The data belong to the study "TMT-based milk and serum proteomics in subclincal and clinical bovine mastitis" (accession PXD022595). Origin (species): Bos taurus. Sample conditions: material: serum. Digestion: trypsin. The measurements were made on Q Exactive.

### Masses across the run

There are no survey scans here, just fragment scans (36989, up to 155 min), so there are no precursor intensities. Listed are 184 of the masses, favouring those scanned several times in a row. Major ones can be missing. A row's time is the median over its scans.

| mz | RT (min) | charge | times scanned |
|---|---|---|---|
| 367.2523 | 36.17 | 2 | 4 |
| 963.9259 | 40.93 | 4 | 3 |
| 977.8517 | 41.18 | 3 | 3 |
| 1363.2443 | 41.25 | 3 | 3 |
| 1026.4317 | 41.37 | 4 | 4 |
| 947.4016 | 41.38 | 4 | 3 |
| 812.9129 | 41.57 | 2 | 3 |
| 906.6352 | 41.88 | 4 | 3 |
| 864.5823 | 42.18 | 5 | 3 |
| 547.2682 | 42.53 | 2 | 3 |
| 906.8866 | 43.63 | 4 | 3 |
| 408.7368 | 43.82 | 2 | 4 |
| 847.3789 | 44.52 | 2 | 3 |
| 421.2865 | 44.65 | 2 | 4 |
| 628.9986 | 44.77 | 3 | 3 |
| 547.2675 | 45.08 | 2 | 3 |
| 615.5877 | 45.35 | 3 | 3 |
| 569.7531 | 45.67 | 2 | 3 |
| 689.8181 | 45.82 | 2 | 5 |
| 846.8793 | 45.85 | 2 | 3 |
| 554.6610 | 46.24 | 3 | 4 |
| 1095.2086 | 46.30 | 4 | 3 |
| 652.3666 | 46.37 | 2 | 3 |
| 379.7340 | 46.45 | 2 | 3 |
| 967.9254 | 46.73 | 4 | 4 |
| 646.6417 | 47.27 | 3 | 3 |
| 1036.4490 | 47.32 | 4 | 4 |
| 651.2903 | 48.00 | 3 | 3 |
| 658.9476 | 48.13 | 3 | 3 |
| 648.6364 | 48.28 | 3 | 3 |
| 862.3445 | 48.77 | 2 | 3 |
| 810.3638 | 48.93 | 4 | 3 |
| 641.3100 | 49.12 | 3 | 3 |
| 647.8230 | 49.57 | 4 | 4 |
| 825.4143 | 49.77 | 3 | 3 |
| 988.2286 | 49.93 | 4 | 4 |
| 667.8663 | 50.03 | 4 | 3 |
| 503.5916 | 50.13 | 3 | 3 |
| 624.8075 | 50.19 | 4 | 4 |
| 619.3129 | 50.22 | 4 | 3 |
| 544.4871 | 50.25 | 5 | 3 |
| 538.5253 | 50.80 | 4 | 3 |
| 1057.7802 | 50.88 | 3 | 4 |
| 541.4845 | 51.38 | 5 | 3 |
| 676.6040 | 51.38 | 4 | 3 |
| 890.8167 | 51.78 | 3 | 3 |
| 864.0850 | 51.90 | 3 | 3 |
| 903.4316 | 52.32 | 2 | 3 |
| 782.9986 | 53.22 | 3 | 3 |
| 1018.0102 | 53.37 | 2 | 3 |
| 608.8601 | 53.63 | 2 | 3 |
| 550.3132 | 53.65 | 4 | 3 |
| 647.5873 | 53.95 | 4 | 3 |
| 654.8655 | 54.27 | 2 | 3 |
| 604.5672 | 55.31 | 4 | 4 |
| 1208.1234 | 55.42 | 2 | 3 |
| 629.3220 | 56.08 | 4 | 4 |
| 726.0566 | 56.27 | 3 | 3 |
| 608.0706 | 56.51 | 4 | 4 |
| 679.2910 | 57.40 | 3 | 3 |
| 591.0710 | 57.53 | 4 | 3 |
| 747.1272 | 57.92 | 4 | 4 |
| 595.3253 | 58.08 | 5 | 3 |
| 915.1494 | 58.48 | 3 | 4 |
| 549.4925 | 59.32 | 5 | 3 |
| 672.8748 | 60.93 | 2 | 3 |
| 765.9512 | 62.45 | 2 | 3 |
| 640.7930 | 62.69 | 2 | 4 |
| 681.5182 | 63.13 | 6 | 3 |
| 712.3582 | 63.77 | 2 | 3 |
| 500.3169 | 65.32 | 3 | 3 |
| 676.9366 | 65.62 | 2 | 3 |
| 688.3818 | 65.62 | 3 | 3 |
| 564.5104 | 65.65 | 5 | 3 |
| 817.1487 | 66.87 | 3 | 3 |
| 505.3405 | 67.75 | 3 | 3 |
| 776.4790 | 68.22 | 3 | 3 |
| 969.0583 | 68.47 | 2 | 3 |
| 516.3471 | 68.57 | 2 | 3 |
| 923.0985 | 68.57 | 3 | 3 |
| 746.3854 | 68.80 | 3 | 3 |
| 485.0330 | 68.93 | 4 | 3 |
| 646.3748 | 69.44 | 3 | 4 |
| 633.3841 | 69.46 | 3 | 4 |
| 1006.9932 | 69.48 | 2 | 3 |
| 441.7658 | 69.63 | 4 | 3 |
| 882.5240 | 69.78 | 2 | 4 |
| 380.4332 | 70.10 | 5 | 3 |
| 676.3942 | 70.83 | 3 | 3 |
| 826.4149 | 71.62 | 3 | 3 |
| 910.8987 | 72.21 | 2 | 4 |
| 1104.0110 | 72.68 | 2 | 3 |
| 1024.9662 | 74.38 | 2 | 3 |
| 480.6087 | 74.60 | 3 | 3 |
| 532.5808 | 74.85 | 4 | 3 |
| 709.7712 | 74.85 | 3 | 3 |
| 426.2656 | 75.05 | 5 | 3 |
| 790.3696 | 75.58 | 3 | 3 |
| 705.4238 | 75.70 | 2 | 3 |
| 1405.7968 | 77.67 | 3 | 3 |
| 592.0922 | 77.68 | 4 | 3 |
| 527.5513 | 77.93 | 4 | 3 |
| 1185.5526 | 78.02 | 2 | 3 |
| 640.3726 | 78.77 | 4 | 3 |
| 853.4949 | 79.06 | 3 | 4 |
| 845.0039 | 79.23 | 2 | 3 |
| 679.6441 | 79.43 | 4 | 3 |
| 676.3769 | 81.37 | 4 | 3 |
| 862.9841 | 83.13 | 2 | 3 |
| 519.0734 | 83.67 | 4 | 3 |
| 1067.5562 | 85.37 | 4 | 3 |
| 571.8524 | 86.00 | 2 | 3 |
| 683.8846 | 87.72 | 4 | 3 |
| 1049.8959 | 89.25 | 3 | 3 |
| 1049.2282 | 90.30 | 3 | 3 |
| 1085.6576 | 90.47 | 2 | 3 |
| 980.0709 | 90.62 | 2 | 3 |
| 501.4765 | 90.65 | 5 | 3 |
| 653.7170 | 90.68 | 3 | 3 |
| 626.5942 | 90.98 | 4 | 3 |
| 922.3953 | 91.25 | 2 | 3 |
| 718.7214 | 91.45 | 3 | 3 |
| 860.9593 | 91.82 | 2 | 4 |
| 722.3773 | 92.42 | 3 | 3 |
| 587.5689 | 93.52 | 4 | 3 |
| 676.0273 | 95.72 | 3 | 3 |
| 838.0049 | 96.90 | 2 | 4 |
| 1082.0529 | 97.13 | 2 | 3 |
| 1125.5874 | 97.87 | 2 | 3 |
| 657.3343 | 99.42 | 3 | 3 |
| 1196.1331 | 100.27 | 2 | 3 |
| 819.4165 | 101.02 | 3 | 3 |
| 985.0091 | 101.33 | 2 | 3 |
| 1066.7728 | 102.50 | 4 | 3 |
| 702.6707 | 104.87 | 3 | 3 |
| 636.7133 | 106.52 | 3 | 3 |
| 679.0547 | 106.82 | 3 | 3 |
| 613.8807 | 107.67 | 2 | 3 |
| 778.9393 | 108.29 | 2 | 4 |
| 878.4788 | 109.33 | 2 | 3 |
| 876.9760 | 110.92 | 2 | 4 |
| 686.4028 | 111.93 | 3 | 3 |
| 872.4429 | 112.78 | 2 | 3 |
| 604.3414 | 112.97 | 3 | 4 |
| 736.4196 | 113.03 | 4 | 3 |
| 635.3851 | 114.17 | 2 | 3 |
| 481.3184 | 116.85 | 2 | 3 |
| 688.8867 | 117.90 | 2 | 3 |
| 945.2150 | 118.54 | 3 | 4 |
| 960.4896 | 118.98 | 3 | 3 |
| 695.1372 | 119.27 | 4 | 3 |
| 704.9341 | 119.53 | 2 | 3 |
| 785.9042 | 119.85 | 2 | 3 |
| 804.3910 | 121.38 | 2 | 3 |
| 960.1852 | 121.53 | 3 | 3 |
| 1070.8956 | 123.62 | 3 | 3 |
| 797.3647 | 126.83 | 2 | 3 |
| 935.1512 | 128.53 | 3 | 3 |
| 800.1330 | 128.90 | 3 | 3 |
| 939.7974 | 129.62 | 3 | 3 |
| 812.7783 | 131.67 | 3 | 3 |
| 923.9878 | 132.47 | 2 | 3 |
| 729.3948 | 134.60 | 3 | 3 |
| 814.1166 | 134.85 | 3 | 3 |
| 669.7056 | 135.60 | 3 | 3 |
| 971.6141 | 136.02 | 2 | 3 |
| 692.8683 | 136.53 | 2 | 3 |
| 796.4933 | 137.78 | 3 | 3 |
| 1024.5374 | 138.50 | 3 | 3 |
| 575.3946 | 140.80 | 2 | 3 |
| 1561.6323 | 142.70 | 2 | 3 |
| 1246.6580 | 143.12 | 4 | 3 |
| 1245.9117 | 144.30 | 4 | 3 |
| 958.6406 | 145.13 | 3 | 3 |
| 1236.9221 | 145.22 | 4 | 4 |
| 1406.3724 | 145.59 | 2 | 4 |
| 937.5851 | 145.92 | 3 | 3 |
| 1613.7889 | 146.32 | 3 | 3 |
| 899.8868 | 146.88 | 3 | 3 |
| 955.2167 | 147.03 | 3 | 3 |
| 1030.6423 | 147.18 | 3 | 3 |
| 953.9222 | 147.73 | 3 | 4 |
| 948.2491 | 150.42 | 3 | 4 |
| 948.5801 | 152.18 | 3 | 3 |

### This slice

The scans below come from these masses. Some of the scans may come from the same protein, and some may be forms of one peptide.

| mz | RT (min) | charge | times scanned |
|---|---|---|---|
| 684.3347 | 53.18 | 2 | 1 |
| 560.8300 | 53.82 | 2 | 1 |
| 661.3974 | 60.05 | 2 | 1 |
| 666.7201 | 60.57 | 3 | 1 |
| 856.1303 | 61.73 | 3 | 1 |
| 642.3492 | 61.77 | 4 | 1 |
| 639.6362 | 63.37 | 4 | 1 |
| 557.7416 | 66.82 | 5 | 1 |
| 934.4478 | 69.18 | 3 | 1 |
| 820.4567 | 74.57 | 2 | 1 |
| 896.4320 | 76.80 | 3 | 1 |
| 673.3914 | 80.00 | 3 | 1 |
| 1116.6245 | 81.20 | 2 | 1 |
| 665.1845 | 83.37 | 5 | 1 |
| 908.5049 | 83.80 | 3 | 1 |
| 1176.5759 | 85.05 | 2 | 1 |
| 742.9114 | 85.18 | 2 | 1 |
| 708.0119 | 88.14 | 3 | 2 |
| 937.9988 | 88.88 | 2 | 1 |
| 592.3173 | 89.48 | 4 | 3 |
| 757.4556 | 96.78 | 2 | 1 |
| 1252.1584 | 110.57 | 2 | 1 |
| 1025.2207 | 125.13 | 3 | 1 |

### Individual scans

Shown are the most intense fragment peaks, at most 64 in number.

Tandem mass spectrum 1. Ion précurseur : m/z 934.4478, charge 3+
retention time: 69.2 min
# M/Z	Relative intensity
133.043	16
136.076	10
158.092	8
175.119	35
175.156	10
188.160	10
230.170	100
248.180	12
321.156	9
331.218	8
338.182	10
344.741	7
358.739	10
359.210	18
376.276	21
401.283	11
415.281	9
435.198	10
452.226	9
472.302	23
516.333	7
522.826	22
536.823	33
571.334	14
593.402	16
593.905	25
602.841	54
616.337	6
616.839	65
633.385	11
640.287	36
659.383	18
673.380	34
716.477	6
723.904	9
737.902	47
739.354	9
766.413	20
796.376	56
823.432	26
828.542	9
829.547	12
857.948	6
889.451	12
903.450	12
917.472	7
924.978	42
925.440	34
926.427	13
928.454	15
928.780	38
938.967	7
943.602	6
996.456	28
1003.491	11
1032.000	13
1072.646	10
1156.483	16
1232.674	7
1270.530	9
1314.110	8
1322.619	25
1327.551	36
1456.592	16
Best match: (tmt)-EK(tmt)LNEC(cam)LEGNC(cam)AEGVGMNYR
P(correct): 99%
From: Prothrombin (F2, P00735)
Peak identities: 230.170: tag ion | 616.839: b6^2 | 796.376: y7 | 737.902: b8^2 | 928.780: parent-NH3^3 | 640.287: y5 | 1327.551: y12 | 175.119: y1 | 673.380: b7^2 | 536.823: b5^2 | 996.456: y9 | 823.432: b10^2 | 472.302: b4^2 | 766.413: b9^2 | 359.210: b1 | 1456.592: y13 | 133.043: imm C(cam) | 1156.483: y10 | 928.454: parent-H2O^3 | 1032.000: b14^2 | 903.450: b11^2 | 829.547: b3 | 1003.491: b13^2 | 358.739: b2^2 | 1072.646: b5 | 136.076: imm Y | 338.182: y2 | 435.198: y3-NH3 | 415.281: b3^2 | 1270.530: y11 | 321.156: y2-NH3 | 452.226: y3 | 739.354: y6 | 158.092: y1-NH3 | 331.218: a1 | 1314.110: b19^2 | 1232.674: b6 | 938.967: b12^2 | 943.602: b4 | 716.477: b2

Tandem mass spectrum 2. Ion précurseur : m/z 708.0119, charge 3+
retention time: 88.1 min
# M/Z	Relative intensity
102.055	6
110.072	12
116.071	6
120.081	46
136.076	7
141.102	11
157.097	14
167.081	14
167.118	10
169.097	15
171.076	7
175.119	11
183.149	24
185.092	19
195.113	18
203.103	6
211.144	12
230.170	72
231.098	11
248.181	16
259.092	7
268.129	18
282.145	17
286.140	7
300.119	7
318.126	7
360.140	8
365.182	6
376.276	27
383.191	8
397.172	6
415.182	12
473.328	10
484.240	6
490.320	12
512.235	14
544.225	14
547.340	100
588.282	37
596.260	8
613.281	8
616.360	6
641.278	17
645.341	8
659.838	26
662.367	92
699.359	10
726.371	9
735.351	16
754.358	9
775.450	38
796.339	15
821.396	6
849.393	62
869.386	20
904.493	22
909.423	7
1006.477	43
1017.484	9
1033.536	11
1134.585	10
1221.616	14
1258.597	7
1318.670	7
Best match: (tmt)-DQDFNPAVPLAENFC(cam)R
P(correct): 99%
From: Prothrombin (F2, P00735)
Peak identities: 230.170: tag ion | 849.393: b5 | 120.081: imm F | 1006.477: y8 | 588.282: b3 | 735.351: b4 | 796.339: y6 | 175.119: y1 | 1017.484: b7 | 596.260: y4 | 909.423: y7 | 318.126: y2-NH3 | 821.396: a5 | 102.055: imm E

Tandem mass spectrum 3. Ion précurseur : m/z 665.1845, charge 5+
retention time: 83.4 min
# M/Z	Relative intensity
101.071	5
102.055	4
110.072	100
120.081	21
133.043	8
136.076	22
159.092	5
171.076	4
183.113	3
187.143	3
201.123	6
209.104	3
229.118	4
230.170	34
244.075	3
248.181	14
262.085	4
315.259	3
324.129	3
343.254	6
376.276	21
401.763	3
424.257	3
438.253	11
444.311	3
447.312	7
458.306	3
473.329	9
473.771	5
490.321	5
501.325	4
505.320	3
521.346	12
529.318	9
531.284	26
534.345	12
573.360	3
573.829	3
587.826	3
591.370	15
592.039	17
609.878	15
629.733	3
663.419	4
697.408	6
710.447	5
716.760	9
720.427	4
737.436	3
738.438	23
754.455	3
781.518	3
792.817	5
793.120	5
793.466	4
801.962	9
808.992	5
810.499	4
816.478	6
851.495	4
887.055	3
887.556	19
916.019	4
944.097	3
Best match: (tmt)-LFTFHADIC(cam)TLPDTEK(tmt)QIK(tmt)K(tmt)
P(correct): 99%
From: Albumin (ALB, P02769)
Peak identities: 110.072: imm H | 230.170: tag ion | 531.284: b7^2 | 738.438: b4 | 120.081: imm F | 376.276: y1 | 887.556: y9^2 | 592.039: y9^3 | 591.370: b3 | 521.346: y7^3 | 438.253: b5^2 | 716.760: y12^3 | 133.043: imm C(cam) | 201.123: int(DI-CO) | 343.254: b1 | 816.478: y15^3 | 473.771: b6^2 | 490.321: b2 | 710.447: a4 | 101.071: imm Q | 102.055: imm E | 720.427: b4-H2O | 663.419: y11^3 | 262.085: int(C(cam)T) | 229.118: int(DI) | 754.455: y13^3 | 629.733: y10^3 | 587.826: b8^2 | 209.104: int(HA) | 781.518: y7^2 | 324.129: int(HAD) | 573.360: b3-H2O | 315.259: a1 | 244.075: int(C(cam)T-H2O) | 944.097: y10^2

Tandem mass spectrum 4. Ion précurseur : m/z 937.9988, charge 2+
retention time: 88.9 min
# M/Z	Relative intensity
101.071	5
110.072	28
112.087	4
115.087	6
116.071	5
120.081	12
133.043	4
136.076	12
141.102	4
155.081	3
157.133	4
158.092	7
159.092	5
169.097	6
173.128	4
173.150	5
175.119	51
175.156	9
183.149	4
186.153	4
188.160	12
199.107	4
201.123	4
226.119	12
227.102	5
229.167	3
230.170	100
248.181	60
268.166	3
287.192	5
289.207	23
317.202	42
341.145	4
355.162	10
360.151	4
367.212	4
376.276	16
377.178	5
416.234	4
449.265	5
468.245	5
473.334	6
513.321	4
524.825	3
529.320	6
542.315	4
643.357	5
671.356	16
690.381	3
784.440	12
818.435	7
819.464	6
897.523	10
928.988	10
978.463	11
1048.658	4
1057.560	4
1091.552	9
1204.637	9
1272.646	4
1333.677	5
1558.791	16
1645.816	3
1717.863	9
Best match: (tmt)-SPQELLC(cam)GASLISDR
P(correct): 99%
From: Prothrombin (F2, P00735)
Peak identities: 230.170: tag ion | 175.119: y1 | 317.202: b1 | 289.207: a1 | 671.356: b4 | 1558.791: y14 | 784.440: b5 | 978.463: y9 | 897.523: b6 | 355.162: int(PQE) | 928.988: parent-H2O^2 | 1091.552: y10 | 1204.637: y11 | 818.435: y8 | 158.092: y1-NH3 | 468.245: int(PQEL) | 377.178: y3 | 101.071: imm Q | 643.357: a4 | 1333.677: y12 | 360.151: y3-NH3 | 542.315: b3 | 112.087: imm R-NH3 | 133.043: imm C(cam) | 1272.646: b10 | 1057.560: b7 | 690.381: y6

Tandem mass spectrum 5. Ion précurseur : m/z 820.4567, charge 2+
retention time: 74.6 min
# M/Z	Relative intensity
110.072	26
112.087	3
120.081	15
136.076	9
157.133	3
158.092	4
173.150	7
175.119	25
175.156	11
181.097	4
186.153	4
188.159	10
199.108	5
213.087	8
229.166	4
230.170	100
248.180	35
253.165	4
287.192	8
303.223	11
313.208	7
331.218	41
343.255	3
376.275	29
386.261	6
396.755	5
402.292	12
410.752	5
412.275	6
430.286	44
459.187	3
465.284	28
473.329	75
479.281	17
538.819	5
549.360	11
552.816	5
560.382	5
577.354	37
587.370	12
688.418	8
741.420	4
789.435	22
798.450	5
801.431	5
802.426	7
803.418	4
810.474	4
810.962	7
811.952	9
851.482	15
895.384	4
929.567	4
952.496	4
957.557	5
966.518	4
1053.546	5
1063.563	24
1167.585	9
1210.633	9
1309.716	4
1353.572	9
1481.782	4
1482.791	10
Best match: (tmt)-TVFPDYTNPK(tmt)
P(correct): 99%
From: Maltase-glucoamylase (MGAM, A0ABI0NWJ5)
Peak identities: 230.170: tag ion | 473.329: y2 | 430.286: b2 | 331.218: b1 | 577.354: b3 | 376.275: y1 | 1063.563: y7 | 789.435: b5 | 851.482: y5 | 120.081: imm F | 402.292: a2 | 587.370: y3 | 549.360: a3 | 303.223: a1 | 1210.633: y8 | 1167.585: b8 | 136.076: imm Y | 811.952: parent-NH3^2 | 688.418: y4 | 213.087: int(PD) | 412.275: b2-H2O | 1053.546: b7 | 966.518: y6 | 952.496: b6

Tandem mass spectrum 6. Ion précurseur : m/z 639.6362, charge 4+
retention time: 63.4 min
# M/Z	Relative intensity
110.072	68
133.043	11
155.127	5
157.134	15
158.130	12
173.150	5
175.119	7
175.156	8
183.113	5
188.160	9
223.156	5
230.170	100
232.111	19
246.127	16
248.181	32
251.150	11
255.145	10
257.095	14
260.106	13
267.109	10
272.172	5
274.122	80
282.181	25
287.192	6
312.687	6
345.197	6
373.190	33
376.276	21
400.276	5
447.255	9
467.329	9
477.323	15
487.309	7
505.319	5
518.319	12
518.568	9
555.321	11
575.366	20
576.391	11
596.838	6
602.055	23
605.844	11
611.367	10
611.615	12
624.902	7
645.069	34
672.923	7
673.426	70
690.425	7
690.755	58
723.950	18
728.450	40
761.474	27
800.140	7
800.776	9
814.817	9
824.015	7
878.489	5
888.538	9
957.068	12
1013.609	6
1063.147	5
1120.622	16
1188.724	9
Best match: LC(cam)VLHEK(tmt)TPVSEK(tmt)VTK(tmt)
P(correct): 99%
From: Albumin (ALB, P02769)
Peak identities: 230.170: tag ion | 274.122: b2 | 673.426: y8^2 | 110.072: imm H | 690.755: y12^3 | 728.450: y13^3 | 645.069: y11^3 | 373.190: b3 | 761.474: y14^3 | 602.055: y10^3 | 376.276: y1 | 575.366: y6^2 | 232.111: int(C(cam)V-CO) | 723.950: y9^2 | 246.127: a2 | 477.323: y2 | 260.106: int(C(cam)V) | 611.615: y15^4+i | 605.844: b8^2 | 576.391: y3 | 555.321: b7^2 | 133.043: imm C(cam) | 251.150: int(LH) | 267.109: int(HE) | 611.367: y15^4 | 467.329: y4^2 | 814.817: y15^3 | 624.902: y7^2 | 487.309: int(EK(tmt)) | 345.197: a3 | 596.838: b8-H2O^2 | 223.156: int(LH-CO)

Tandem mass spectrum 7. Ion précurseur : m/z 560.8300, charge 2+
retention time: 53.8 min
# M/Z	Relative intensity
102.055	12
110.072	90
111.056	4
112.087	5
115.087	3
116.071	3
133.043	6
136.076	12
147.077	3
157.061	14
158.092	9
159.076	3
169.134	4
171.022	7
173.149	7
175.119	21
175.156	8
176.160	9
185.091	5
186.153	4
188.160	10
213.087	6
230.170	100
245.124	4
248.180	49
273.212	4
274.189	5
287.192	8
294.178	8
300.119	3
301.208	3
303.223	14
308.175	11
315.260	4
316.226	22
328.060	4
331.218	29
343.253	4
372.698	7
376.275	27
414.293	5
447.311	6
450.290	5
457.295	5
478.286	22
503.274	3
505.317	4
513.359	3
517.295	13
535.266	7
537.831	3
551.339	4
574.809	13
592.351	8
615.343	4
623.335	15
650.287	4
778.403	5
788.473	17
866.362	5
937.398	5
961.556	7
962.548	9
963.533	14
Best match: (tmt)-LAVTTSGSR
P(correct): 40%
From: Prothrombin (F2, P00735), if the peptide is right
Peak identities: 230.170: tag ion | 175.119: y1 | 158.092: y1-NH3 | 778.403: y8 | 112.087: imm R-NH3 | 414.293: b2 | 343.253: b1 | 245.124: y2-NH3 | 315.260: a1 | 513.359: b3

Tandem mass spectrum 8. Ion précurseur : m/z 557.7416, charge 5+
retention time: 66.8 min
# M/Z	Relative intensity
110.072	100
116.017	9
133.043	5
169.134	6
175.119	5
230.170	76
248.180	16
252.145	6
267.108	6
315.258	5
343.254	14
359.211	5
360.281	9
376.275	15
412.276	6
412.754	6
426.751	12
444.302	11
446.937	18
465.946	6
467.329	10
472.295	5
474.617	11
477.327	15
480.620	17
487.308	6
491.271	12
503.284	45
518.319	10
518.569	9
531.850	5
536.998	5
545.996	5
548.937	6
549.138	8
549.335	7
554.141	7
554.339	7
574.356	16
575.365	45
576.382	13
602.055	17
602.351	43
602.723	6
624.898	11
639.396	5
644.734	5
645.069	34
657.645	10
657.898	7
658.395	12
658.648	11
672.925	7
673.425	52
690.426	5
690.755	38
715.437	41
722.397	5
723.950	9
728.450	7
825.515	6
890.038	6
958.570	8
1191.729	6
Relative to scan 6, the neutral mass is about 229.16 Da heavier. The peaks in common include that scan's y6^2, y7^2, y8^2, y9^2, y10^3, y11^3, y12^3 and y13^3. Shifted by that mass: scan 6's b2 to 503.284, b3 to 602.351.
Best match: (tmt)-LC(cam)VLHEK(tmt)TPVSEK(tmt)VTK(tmt)
P(correct): 99%
From: Albumin (ALB, P02769)
Peak identities: 110.072: imm H | 230.170: tag ion | 673.425: y8^2 | 575.365: y6^2 | 503.284: b2 | 602.351: b3 | 715.437: b4 | 690.755: y12^3 | 645.069: y11^3 | 446.937: b7^3 | 602.055: y10^3 | 480.620: b8^3 | 574.356: a3 | 376.275: y1 | 477.327: y2 | 343.254: b1 | 426.751: b5^2 | 491.271: b6^2 | 624.898: y7^2 | 467.329: y4^2 | 723.950: y9^2 | 728.450: y13^3 | 554.339: parent-NH3^5 | 554.141: parent-H2O^5 | 487.308: int(EK(tmt)) | 267.108: int(HE) | 545.996: b10^3 | 531.850: y5^2 | 315.258: a1 | 133.043: imm C(cam)

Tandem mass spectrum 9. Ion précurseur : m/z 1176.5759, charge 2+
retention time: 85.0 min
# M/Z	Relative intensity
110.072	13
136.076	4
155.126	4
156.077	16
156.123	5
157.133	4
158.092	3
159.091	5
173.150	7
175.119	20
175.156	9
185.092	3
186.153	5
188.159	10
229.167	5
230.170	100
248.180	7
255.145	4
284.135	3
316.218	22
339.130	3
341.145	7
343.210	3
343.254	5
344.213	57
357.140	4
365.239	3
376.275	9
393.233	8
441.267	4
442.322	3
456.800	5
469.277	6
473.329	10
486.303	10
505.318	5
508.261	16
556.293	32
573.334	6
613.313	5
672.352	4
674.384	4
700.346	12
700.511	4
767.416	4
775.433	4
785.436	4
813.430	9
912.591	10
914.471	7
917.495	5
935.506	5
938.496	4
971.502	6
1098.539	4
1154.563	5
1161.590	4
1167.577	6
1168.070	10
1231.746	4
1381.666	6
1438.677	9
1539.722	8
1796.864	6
Best match: (tmt)-NPDGSITGPWC(cam)YTTSPTLR
P(correct): 99%
From: Prothrombin (F2, P00735)
Peak identities: 230.170: tag ion | 344.213: b1 | 556.293: b3 | 316.218: a1 | 175.119: y1 | 700.346: b5 | 1168.070: parent-NH3^2 | 486.303: y4 | 813.430: b6 | 1438.677: y12 | 1539.722: y13 | 914.471: b7 | 469.277: y4-NH3 | 1796.864: y16 | 971.502: b8 | 1167.577: parent-H2O^2 | 1381.666: y11 | 573.334: y5 | 159.091: imm W | 613.313: b4 | 938.496: y8 | 785.436: a6 | 441.267: b2 | 1098.539: y9 | 672.352: a5 | 357.140: int(PDGS) | 674.384: y6 | 136.076: imm Y | 775.433: y7 | 158.092: y1-NH3 | 185.092: int(SP)

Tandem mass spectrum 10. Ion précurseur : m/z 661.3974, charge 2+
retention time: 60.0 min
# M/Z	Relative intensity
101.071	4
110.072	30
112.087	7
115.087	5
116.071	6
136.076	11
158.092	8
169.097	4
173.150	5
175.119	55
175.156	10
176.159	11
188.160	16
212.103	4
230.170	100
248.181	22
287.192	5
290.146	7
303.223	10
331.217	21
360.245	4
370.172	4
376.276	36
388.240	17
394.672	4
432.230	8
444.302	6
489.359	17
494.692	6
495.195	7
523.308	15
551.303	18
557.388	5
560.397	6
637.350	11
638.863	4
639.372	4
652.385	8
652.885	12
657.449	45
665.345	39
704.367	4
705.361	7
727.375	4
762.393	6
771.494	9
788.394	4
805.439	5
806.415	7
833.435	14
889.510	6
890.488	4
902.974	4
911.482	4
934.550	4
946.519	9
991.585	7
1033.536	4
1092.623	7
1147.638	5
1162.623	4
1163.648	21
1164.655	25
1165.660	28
Best match: (tmt)-TGYNPALK(tmt)
P(correct): 99%
From: Ig-like domain-containing protein (LOC104968484, G3N188)
Peak identities: 230.170: tag ion | 657.449: y4 | 665.345: b4 | 376.276: y1 | 331.217: b1 | 551.303: b3 | 489.359: y2 | 388.240: b2 | 523.308: a3 | 833.435: b6 | 652.885: parent-NH3^2 | 136.076: imm Y | 637.350: a4 | 303.223: a1 | 946.519: b7 | 771.494: y5 | 652.385: parent-H2O^2 | 991.585: y7 | 762.393: b5 | 560.397: y3 | 805.439: a6 | 934.550: y6 | 360.245: a2

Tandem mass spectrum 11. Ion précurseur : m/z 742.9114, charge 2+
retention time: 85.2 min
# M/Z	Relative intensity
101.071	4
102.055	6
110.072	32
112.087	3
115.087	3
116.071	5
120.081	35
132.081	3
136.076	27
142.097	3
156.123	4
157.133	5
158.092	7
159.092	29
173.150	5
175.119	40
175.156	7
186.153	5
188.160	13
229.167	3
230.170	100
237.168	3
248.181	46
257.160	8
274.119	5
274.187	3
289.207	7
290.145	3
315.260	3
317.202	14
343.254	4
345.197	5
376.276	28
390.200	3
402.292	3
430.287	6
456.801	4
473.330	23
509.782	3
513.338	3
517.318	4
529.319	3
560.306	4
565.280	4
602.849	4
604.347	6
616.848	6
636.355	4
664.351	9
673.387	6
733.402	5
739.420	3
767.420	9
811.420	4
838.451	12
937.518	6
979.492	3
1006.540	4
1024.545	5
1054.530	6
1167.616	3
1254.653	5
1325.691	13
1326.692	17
Best match: (tmt)-SISSDTSSNK(tmt) via the M+1 peak
P(correct): 30%
Also possible: (tmt)-SLSSSPQAQPPR via the M+1 peak (5%)
From: GPRIN family member 3 (GPRIN3, G3N2G3), if the peptide is right
Peak identities for the first candidate: 230.170: tag ion | 376.276: y1 | 317.202: b1 | 289.207: a1 | 430.287: b2 | 604.347: b4 | 1054.530: y8 | 733.402: parent-H2O^2 | 517.318: b3 | 1167.616: y9 | 402.292: a2

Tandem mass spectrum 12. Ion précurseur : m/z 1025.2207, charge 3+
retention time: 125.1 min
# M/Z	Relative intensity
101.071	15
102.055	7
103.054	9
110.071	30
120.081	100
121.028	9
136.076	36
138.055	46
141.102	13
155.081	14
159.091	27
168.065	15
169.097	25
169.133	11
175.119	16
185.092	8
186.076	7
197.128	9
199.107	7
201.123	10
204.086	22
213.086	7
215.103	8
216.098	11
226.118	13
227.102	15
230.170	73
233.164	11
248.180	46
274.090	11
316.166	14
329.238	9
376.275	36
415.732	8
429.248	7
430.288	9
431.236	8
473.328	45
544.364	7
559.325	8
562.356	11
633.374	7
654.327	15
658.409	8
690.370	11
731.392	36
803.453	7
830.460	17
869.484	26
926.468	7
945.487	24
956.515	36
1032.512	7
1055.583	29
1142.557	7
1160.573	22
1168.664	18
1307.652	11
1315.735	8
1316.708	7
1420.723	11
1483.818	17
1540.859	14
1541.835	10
Best match: (tmt)-VTWDVDSQFLLGPAFLVSPVLEANAR
P(correct): 99%
From: Maltase-glucoamylase (MGAM, A0ABI0NWJ5)
Peak identities: 120.081: imm F | 230.170: tag ion | 956.515: y9 | 731.392: b4 | 1055.583: y10 | 159.091: imm W | 869.484: y8 | 945.487: b6 | 1160.573: b8 | 1168.664: y11 | 830.460: b5 | 1483.818: y14 | 175.119: y1 | 101.071: imm Q | 1540.859: y15 | 316.166: int(PAF) | 226.118: int(GPA) | 1307.652: b9 | 1420.723: b10 | 430.288: b2 | 329.238: b1 | 431.236: y4 | 1315.735: y12 | 1032.512: b7 | 102.055: imm E | 429.248: int(PAFL) | 1142.557: b8-H2O

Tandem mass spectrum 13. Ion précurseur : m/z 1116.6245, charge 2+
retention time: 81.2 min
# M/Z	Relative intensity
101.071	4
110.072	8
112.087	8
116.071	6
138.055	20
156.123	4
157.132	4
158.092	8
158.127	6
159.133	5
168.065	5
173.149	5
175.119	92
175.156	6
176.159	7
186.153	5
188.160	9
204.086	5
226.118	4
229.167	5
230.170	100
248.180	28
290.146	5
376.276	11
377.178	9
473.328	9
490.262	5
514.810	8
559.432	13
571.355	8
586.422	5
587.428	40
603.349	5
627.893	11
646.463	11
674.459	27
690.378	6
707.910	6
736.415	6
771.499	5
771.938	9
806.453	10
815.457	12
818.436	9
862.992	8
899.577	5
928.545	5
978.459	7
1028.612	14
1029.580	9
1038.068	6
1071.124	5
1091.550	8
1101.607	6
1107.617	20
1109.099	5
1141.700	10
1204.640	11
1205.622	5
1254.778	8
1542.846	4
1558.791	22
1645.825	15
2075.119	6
Compared with scan 4, the neutral mass is about 357.25 Da heavier. Shared peaks include scan 4's y1, y3, y6, y8, y9, y10, y11 and y14. Moved by the same mass: that scan's b1 to 674.459 (b2 here), b3 to 899.577 (b4 here), b4 to 1028.612 (b5 here), b5 to 1141.700 (b6 here), b6 to 1254.778 (b7 here).
Best match: (tmt)-K(tmt)SPQELLC(cam)GASLISDR
P(correct): 99%
From: Prothrombin (F2, P00735)
Peak identities: 230.170: tag ion | 175.119: y1 | 587.428: b1 | 674.459: b2 | 1558.791: y14 | 1107.617: parent-H2O^2 | 1645.825: y15 | 1028.612: b5 | 559.432: a1 | 815.457: b11^2 | 1204.640: y11 | 646.463: a2 | 806.453: b11-H2O^2 | 1141.700: b6 | 818.436: y8 | 771.938: b10^2 | 377.178: y3 | 158.092: y1-NH3 | 112.087: imm R-NH3 | 862.992: b12-H2O^2 | 1254.778: b7 | 1091.550: y10 | 978.459: y9 | 707.910: b8^2 | 690.378: y6 | 736.415: b9^2 | 899.577: b4 | 603.349: y5 | 290.146: y2 | 490.262: y4 | 928.545: b13^2 | 226.118: int(PQ) | 101.071: imm Q

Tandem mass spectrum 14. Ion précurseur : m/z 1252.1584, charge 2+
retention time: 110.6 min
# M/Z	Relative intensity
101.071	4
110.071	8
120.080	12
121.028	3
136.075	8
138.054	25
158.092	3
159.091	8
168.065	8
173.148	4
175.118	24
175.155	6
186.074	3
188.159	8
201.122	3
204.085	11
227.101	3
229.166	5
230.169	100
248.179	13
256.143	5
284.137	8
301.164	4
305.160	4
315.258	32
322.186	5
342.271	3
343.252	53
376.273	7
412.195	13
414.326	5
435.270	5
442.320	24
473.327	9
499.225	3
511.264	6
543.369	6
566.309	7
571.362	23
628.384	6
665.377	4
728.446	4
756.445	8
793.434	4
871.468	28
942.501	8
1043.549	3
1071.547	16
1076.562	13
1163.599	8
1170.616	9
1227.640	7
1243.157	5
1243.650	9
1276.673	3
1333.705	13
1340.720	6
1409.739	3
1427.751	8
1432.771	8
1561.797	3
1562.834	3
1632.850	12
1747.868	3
Best match: (tmt)-IVEGQDAEVGLSPWQVMLFR
P(correct): 99%
From: Prothrombin (F2, P00735)
Peak identities: 230.169: tag ion | 343.252: b1 | 315.258: a1 | 871.468: b6 | 442.320: b2 | 175.118: y1 | 571.362: b3 | 1071.547: b8 | 1333.705: y11 | 412.195: int(PWQ) | 1076.562: y8 | 120.080: imm F | 1632.850: y14 | 1170.616: b9 | 1243.650: parent-NH3^2 | 1432.771: y12 | 159.091: imm W | 756.445: b5 | 1427.751: b12 | 284.137: int(PW) | 942.501: b7 | 1163.599: y9 | 1227.640: b10 | 566.309: y4 | 1340.720: b11 | 543.369: a3 | 628.384: b4 | 511.264: int(PWQV) | 1243.157: parent-H2O^2 | 435.270: y3 | 256.143: int(PW-CO) | 322.186: y2 | 414.326: a2 | 305.160: y2-NH3 | 665.377: y5 | 101.071: imm Q | 728.446: a5 | 793.434: y6 | 158.092: y1-NH3 | 1043.549: a8 | 499.225: int(SPWQ) | 1276.673: y10 | 201.122: int(LS) | 1409.739: b12-H2O | 1747.868: y15

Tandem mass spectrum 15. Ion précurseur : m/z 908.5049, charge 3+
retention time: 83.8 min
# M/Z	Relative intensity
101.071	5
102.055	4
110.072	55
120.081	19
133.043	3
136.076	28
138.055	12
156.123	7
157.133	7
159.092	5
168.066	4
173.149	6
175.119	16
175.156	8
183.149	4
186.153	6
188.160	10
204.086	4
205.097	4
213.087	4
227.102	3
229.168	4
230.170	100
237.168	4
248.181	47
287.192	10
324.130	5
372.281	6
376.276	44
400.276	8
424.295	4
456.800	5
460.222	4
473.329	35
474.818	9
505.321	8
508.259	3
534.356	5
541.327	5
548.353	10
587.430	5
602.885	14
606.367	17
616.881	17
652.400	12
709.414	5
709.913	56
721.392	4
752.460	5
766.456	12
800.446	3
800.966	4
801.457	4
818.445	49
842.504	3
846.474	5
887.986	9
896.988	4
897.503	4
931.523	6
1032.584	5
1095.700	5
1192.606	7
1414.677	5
Best match: (tmt)-K(tmt)LFTFHADIC(cam)TLPDTEK(tmt)
P(correct): 99%
From: Albumin (ALB, P02769)
Peak identities: 230.170: tag ion | 709.913: b8^2 | 110.072: imm H | 818.445: y5 | 376.276: y1 | 120.081: imm F | 616.881: b6^2 | 606.367: y3 | 766.456: b9^2 | 652.400: b7^2 | 548.353: b5^2 | 887.986: b11-H2O^2 | 474.818: b4^2 | 505.321: y2 | 1192.606: y8 | 931.523: y6 | 1032.584: y7 | 846.474: b10^2 | 324.130: int(HAD) | 1095.700: b5 | 587.430: b1 | 213.087: int(PD) | 102.055: imm E | 424.295: b3^2 | 721.392: y4 | 896.988: b11^2 | 133.043: imm C(cam)

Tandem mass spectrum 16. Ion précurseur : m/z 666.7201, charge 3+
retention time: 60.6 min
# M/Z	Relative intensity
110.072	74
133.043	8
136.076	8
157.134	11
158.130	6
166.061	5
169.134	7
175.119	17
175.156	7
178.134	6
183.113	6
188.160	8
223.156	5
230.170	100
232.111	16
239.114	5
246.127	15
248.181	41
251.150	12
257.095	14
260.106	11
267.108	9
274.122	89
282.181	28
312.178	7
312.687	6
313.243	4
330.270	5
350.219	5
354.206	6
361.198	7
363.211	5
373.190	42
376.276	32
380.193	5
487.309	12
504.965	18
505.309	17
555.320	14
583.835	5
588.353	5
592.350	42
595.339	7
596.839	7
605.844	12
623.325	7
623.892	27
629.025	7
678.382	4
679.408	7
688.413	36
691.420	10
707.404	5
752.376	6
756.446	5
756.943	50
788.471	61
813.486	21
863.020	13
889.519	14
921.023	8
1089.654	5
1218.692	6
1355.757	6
Compared with scan 6, this peptide measures about 557.38 Da lighter. The peaks in common include that scan's b2, b3, b7^2, b8^2 and y1. Shifted by that mass, divided by the ion's charge: that scan's y15^3 to 629.025 (y12^3 here).
Best match: LC(cam)VLHEK(tmt)TPVSEK(tmt)
P(correct): 99%
From: Albumin (ALB, P02769)
Peak identities: 230.170: tag ion | 274.122: b2 | 110.072: imm H | 788.471: y5 | 756.943: y9^2 | 592.350: y3 | 373.190: b3 | 688.413: y8^2 | 376.276: y1 | 623.892: y7^2 | 813.486: y10^2 | 232.111: int(C(cam)V-CO) | 246.127: a2 | 555.320: b7^2 | 889.519: y6 | 863.020: y11^2 | 605.844: b8^2 | 251.150: int(LH) | 487.309: y2-H2O | 260.106: int(C(cam)V) | 691.420: y4 | 267.108: int(HE) | 133.043: imm C(cam) | 679.408: y8-H2O^2 | 629.025: y12^3 | 596.839: b8-H2O^2 | 752.376: b6 | 223.156: int(LH-CO) | 239.114: int(HE-CO) | 350.219: int(VLH) | 588.353: int(EK(tmt)T) | 380.193: int(LHE)

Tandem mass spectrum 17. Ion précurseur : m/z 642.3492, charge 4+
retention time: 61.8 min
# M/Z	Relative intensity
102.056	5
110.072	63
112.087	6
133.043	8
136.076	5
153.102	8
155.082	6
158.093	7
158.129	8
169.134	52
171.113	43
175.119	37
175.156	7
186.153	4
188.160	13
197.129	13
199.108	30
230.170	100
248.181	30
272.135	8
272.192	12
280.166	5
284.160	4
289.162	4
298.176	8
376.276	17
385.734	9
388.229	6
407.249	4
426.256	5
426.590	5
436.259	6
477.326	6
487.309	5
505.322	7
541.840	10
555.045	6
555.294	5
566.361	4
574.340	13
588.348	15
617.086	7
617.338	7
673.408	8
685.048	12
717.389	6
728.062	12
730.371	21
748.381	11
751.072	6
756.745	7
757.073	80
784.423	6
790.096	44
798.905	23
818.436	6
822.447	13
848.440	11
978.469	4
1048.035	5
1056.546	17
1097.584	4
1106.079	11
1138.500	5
Best match: TPVSEK(tmt)VTK(tmt)C(cam)C(cam)TESLVNR
P(correct): 99%
From: Albumin (ALB, P02769)
Peak identities: 230.170: tag ion | 757.073: y15^3 | 169.134: int(PV-CO) | 790.096: y16^3 | 171.113: a2 | 175.119: y1 | 199.108: b2 | 798.905: y11^2 | 588.348: y5 | 822.447: y17^3 | 197.129: int(PV) | 574.340: int(SEK(tmt)) | 685.048: y13^3 | 728.062: y14^3 | 848.440: y12^2 | 748.381: y10^2 | 673.408: int(VSEK(tmt)) | 133.043: imm C(cam) | 298.176: b3 | 272.135: y2-NH3 | 617.338: b12^3 | 158.093: y1-NH3 | 617.086: y17^4 | 717.389: y6 | 112.087: imm R-NH3 | 388.229: y3 | 436.259: b6^2 | 818.436: y7 | 280.166: b3-H2O | 102.056: imm E | 1138.500: y9 | 487.309: int(EK(tmt)) | 284.160: int(PVS) | 289.162: y2 | 978.469: y8

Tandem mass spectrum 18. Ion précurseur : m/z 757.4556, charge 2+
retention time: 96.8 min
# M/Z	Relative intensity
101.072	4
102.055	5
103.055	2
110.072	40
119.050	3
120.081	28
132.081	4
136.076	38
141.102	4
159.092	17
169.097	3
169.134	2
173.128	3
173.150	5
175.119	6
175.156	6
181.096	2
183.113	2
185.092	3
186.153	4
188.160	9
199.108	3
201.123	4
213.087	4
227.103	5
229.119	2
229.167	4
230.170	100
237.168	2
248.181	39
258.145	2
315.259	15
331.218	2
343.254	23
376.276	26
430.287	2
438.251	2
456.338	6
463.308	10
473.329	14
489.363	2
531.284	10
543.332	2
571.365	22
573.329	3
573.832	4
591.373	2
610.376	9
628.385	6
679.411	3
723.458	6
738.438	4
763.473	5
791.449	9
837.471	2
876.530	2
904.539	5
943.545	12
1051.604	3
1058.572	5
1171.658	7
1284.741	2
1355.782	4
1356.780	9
Best match: (tmt)-ILDGYLFSK(tmt)
P(correct): 99%
From: Maltase-glucoamylase (MGAM, A0ABI0NWJ5)
Peak identities: 230.170: tag ion | 136.076: imm Y | 120.081: imm F | 376.276: y1 | 343.254: b1 | 571.365: b3 | 315.259: a1 | 943.545: y6 | 463.308: y2 | 791.449: b5 | 610.376: y3 | 1171.658: y8 | 456.338: b2 | 723.458: y4 | 628.385: b4 | 904.539: b6 | 1058.572: y7 | 1051.604: b7

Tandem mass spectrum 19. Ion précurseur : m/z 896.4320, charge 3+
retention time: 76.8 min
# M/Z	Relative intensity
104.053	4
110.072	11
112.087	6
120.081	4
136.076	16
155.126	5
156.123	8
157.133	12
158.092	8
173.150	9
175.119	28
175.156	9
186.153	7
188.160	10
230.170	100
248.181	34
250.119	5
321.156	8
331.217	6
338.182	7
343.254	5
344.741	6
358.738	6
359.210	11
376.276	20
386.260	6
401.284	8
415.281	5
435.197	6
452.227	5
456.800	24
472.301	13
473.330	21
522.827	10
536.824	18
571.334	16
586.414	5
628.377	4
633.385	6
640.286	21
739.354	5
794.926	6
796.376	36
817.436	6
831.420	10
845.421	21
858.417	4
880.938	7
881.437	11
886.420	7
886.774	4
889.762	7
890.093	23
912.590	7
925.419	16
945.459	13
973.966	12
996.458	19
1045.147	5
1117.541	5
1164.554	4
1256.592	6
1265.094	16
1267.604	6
Compared with scan 1, the neutral mass is about 114.05 Da lighter. The peaks in common include scan 1's b5^2, y1, y2, y3, y5, y6, y7 and y9.
Best match: (tmt)-EK(tmt)LNECLEGNCAEGVGMNYR
P(correct): 90%
From: Prothrombin (F2, P00735)
Peak identities: 230.170: tag ion | 796.376: y7 | 175.119: y1 | 640.286: y5 | 996.458: y9 | 536.824: b5^2 | 925.419: y8 | 136.076: imm Y | 472.301: b4^2 | 359.210: b1 | 158.092: y1-NH3 | 321.156: y2-NH3 | 338.182: y2 | 358.738: b2^2 | 331.217: a1 | 435.197: y3-NH3 | 112.087: imm R-NH3 | 794.926: b10^2 | 415.281: b3^2 | 452.227: y3 | 739.354: y6 | 104.053: imm M

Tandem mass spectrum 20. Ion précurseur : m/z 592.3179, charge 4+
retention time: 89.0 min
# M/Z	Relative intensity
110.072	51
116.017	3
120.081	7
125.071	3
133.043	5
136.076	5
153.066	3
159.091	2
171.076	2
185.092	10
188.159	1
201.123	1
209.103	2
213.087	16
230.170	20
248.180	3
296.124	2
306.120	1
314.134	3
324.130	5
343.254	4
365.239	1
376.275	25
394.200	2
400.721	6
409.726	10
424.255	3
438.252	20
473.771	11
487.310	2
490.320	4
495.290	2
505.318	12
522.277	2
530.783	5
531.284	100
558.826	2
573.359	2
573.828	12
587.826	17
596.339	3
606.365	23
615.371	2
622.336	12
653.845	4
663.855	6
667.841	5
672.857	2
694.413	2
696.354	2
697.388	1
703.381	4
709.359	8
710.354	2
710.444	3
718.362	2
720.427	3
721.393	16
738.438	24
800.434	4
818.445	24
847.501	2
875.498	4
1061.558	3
Relative to scan 15, this peptide measures about 357.25 Da lighter. Shared peaks include that scan's y1, y2, y3, y4 and y5. Shifted by that mass, divided by the ion's charge: that scan's b5 to 738.438 (b4 here), b6^2 to 438.252 (b5^2 here), b7^2 to 473.771 (b6^2 here), b8^2 to 531.284 (b7^2 here), b9^2 to 587.826 (b8^2 here).
Best match: (tmt)-LFTFHADIC(cam)TLPDTEK(tmt)
P(correct): 99%
From: Albumin (ALB, P02769)
Peak identities: 531.284: b7^2 | 110.072: imm H | 376.275: y1 | 738.438: b4 | 818.445: y5 | 606.365: y3 | 230.170: tag ion | 438.252: b5^2 | 587.826: b8^2 | 213.087: int(PD) | 721.393: y4 | 505.318: y2 | 473.771: b6^2 | 409.726: y5^2 | 185.092: int(PD-CO) | 709.359: b10-H2O^2 | 120.081: imm F | 400.721: y5-H2O^2 | 667.841: b9^2 | 133.043: imm C(cam) | 324.130: int(HAD) | 703.381: y4-H2O | 490.320: b2 | 800.434: y5-H2O | 343.254: b1 | 875.498: b5 | 1061.558: b7 | 720.427: b4-H2O | 314.134: int(PDT) | 710.444: a4 | 847.501: a5 | 718.362: b10^2 | 487.310: y2-H2O | 573.359: b3-H2O | 209.103: int(HA) | 296.124: int(PDT-H2O) | 522.277: b7-H2O^2

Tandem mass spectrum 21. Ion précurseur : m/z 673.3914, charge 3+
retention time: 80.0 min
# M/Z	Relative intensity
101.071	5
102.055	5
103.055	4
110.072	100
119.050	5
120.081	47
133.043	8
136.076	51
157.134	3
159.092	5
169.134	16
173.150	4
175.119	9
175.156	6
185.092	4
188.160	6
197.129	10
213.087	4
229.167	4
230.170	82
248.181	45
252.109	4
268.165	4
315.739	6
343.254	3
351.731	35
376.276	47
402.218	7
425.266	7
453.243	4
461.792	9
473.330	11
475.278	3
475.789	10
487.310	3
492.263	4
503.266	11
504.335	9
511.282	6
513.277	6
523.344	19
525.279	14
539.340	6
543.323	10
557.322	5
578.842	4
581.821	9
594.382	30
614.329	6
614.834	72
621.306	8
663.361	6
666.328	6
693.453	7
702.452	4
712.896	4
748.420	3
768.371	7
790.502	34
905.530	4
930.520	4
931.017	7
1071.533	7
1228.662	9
Best match: (tmt)-K(tmt)DFTYDPVAFK(tmt)
P(correct): 99%
From: Maltase-glucoamylase (MGAM, A0ABI0NWJ5)
Peak identities: 230.170: tag ion | 614.834: b6^2 | 136.076: imm Y | 376.276: y1 | 120.081: imm F | 351.731: b2^2 | 790.502: y5 | 594.382: y3 | 523.344: y2 | 169.134: int(PV-CO) | 197.129: int(PV) | 475.789: b4^2 | 1228.662: b6 | 693.453: y4 | 425.266: b3^2 | 663.361: b7^2 | 557.322: b5^2 | 702.452: b2 | 268.165: int(PVA) | 712.896: b8^2 | 213.087: int(DP) | 905.530: y6 | 185.092: int(DP-CO) | 748.420: b9^2

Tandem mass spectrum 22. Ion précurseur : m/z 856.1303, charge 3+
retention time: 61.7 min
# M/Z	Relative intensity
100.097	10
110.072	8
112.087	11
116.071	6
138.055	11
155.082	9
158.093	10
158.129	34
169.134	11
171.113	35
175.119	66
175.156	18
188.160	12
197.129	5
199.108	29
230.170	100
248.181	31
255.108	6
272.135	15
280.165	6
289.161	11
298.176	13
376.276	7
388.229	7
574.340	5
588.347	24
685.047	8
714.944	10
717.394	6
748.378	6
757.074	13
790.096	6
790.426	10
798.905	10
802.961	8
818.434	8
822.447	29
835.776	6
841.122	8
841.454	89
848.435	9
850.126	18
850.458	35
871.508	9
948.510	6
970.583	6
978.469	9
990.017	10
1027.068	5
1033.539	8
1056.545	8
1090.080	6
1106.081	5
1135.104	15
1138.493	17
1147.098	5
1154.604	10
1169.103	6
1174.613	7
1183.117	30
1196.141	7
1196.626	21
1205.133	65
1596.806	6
The same neutral mass as scan 17, in a different charge state and at about the same time. Shared peaks include scan 17's y8, y9, y10^2, y11^2, y12^2, y15^3, y16^3 and y17^3.
Best match: TPVSEK(tmt)VTK(tmt)C(cam)C(cam)TESLVNR
P(correct): 99%
From: Albumin (ALB, P02769)
Peak identities: 230.170: tag ion | 175.119: y1 | 850.458: parent-NH3^3 | 171.113: a2 | 822.447: y17^3 | 199.108: b2 | 588.347: y5 | 1196.626: b17^2 | 850.126: parent-H2O^3 | 1138.493: y9 | 1135.104: y15^2 | 272.135: y2-NH3 | 298.176: b3 | 757.074: y15^3 | 112.087: imm R-NH3 | 289.161: y2 | 169.134: int(PV-CO) | 790.426: y16^3+i | 990.017: b13^2 | 798.905: y11^2 | 714.944: b9^2 | 158.093: y1-NH3 | 978.469: y8 | 871.508: b6 | 848.435: y12^2 | 1033.539: b14^2 | 818.434: y7 | 388.229: y3 | 748.378: y10^2 | 790.096: y16^3 | 280.165: b3-H2O | 970.583: b7 | 1596.806: y11 | 717.394: y6 | 1090.080: b15^2 | 197.129: int(PV) | 1027.068: y13^2 | 574.340: int(SEK(tmt))

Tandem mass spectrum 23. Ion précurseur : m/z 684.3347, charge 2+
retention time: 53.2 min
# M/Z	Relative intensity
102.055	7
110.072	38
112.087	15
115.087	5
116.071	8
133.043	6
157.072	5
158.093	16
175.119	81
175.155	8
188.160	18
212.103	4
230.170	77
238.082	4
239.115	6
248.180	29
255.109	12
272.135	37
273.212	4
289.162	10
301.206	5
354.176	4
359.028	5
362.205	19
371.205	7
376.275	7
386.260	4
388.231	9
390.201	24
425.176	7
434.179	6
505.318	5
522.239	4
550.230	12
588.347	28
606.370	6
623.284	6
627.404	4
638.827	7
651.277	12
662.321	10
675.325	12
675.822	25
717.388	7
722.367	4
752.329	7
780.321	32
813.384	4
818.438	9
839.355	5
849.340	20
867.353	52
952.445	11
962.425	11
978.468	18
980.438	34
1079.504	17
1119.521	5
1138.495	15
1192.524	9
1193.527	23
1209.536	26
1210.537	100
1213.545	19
Compared with scan 17, this peptide measures about 1198.71 Da lighter. The peaks in common include that scan's y1, y2, y3, y5, y6, y7 and y8.
Best match: (tmt)-C(cam)C(cam)TESLVNR
P(correct): 99%
From: Albumin (ALB, P02769)
Peak identities: 175.119: y1 | 230.170: tag ion | 867.353: b5 | 272.135: y2-NH3 | 980.438: b6 | 780.321: b4 | 588.347: y5 | 675.822: parent-NH3^2 | 390.201: b1 | 849.340: b5-H2O | 362.205: a1 | 978.468: y8 | 1079.504: b7 | 158.093: y1-NH3 | 112.087: imm R-NH3 | 651.277: b3 | 550.230: b2 | 675.325: parent-H2O^2 | 952.445: a6 | 962.425: b6-H2O | 289.162: y2 | 818.438: y7 | 388.231: y3 | 752.329: a4 | 102.055: imm E | 717.388: y6 | 371.205: y3-NH3 | 133.043: imm C(cam) | 623.284: a3 | 839.355: a5 | 522.239: a2

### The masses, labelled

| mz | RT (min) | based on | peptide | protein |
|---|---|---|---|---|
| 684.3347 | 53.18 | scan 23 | (tmt)-C(cam)C(cam)TESLVNR | ALB |
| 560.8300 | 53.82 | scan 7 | (tmt)-LAVTTSGSR (only a guess) | F2, if the peptide is right |
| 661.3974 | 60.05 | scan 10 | (tmt)-TGYNPALK(tmt) | Ig-like domain-containing protein (G3N188) |
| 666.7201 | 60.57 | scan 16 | LC(cam)VLHEK(tmt)TPVSEK(tmt) | ALB |
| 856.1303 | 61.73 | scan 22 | TPVSEK(tmt)VTK(tmt)C(cam)C(cam)TESLVNR | ALB |
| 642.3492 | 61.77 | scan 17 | TPVSEK(tmt)VTK(tmt)C(cam)C(cam)TESLVNR | ALB |
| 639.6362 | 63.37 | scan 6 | LC(cam)VLHEK(tmt)TPVSEK(tmt)VTK(tmt) | ALB |
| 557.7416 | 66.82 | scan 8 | (tmt)-LC(cam)VLHEK(tmt)TPVSEK(tmt)VTK(tmt) | ALB |
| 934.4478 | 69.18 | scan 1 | (tmt)-EK(tmt)LNEC(cam)LEGNC(cam)AEGVGMNYR | F2 |
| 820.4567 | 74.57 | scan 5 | (tmt)-TVFPDYTNPK(tmt) | MGAM |
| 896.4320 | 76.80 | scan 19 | (tmt)-EK(tmt)LNECLEGNCAEGVGMNYR | F2 |
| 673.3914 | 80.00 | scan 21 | (tmt)-K(tmt)DFTYDPVAFK(tmt) | MGAM |
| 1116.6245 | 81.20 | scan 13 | (tmt)-K(tmt)SPQELLC(cam)GASLISDR | F2 |
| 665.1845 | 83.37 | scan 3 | (tmt)-LFTFHADIC(cam)TLPDTEK(tmt)QIK(tmt)K(tmt) | ALB |
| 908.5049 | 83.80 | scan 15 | (tmt)-K(tmt)LFTFHADIC(cam)TLPDTEK(tmt) | ALB |
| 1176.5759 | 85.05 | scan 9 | (tmt)-NPDGSITGPWC(cam)YTTSPTLR | F2 |
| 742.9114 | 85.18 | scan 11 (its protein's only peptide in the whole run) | (tmt)-SISSDTSSNK(tmt) via the M+1 peak (only a guess) | GPRIN3, if the peptide is right (rests on one peptide) |
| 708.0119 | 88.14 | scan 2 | (tmt)-DQDFNPAVPLAENFC(cam)R | F2 |
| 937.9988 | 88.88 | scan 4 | (tmt)-SPQELLC(cam)GASLISDR | F2 |
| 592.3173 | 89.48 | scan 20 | (tmt)-LFTFHADIC(cam)TLPDTEK(tmt) | ALB |
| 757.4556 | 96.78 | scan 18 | (tmt)-ILDGYLFSK(tmt) | MGAM |
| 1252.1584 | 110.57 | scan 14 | (tmt)-IVEGQDAEVGLSPWQVMLFR | F2 |
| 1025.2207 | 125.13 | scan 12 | (tmt)-VTWDVDSQFLLGPAFLVSPVLEANAR | MGAM |

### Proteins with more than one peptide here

- Scans 1, 2, 4, 9, 13, 14 and 19: 6 peptides of Prothrombin (F2, P00735). These scans cover residues 99-118, 160-178, 249-264 and 367-402 of its 625 residues. Scan 7 may belong here too.
- Scans 3, 6, 8, 15, 16, 17, 20, 22 and 23: 7 peptides of Albumin (ALB, P02769). These scans cover residues 483-507 and 528-548 of its 607 residues.
- Scans 5, 12, 18 and 21: 4 peptides of Maltase-glucoamylase (MGAM, A0ABI0NWJ5). These scans cover residues 393-403, 468-477, 530-538 and 1618-1643 of its 1850 residues.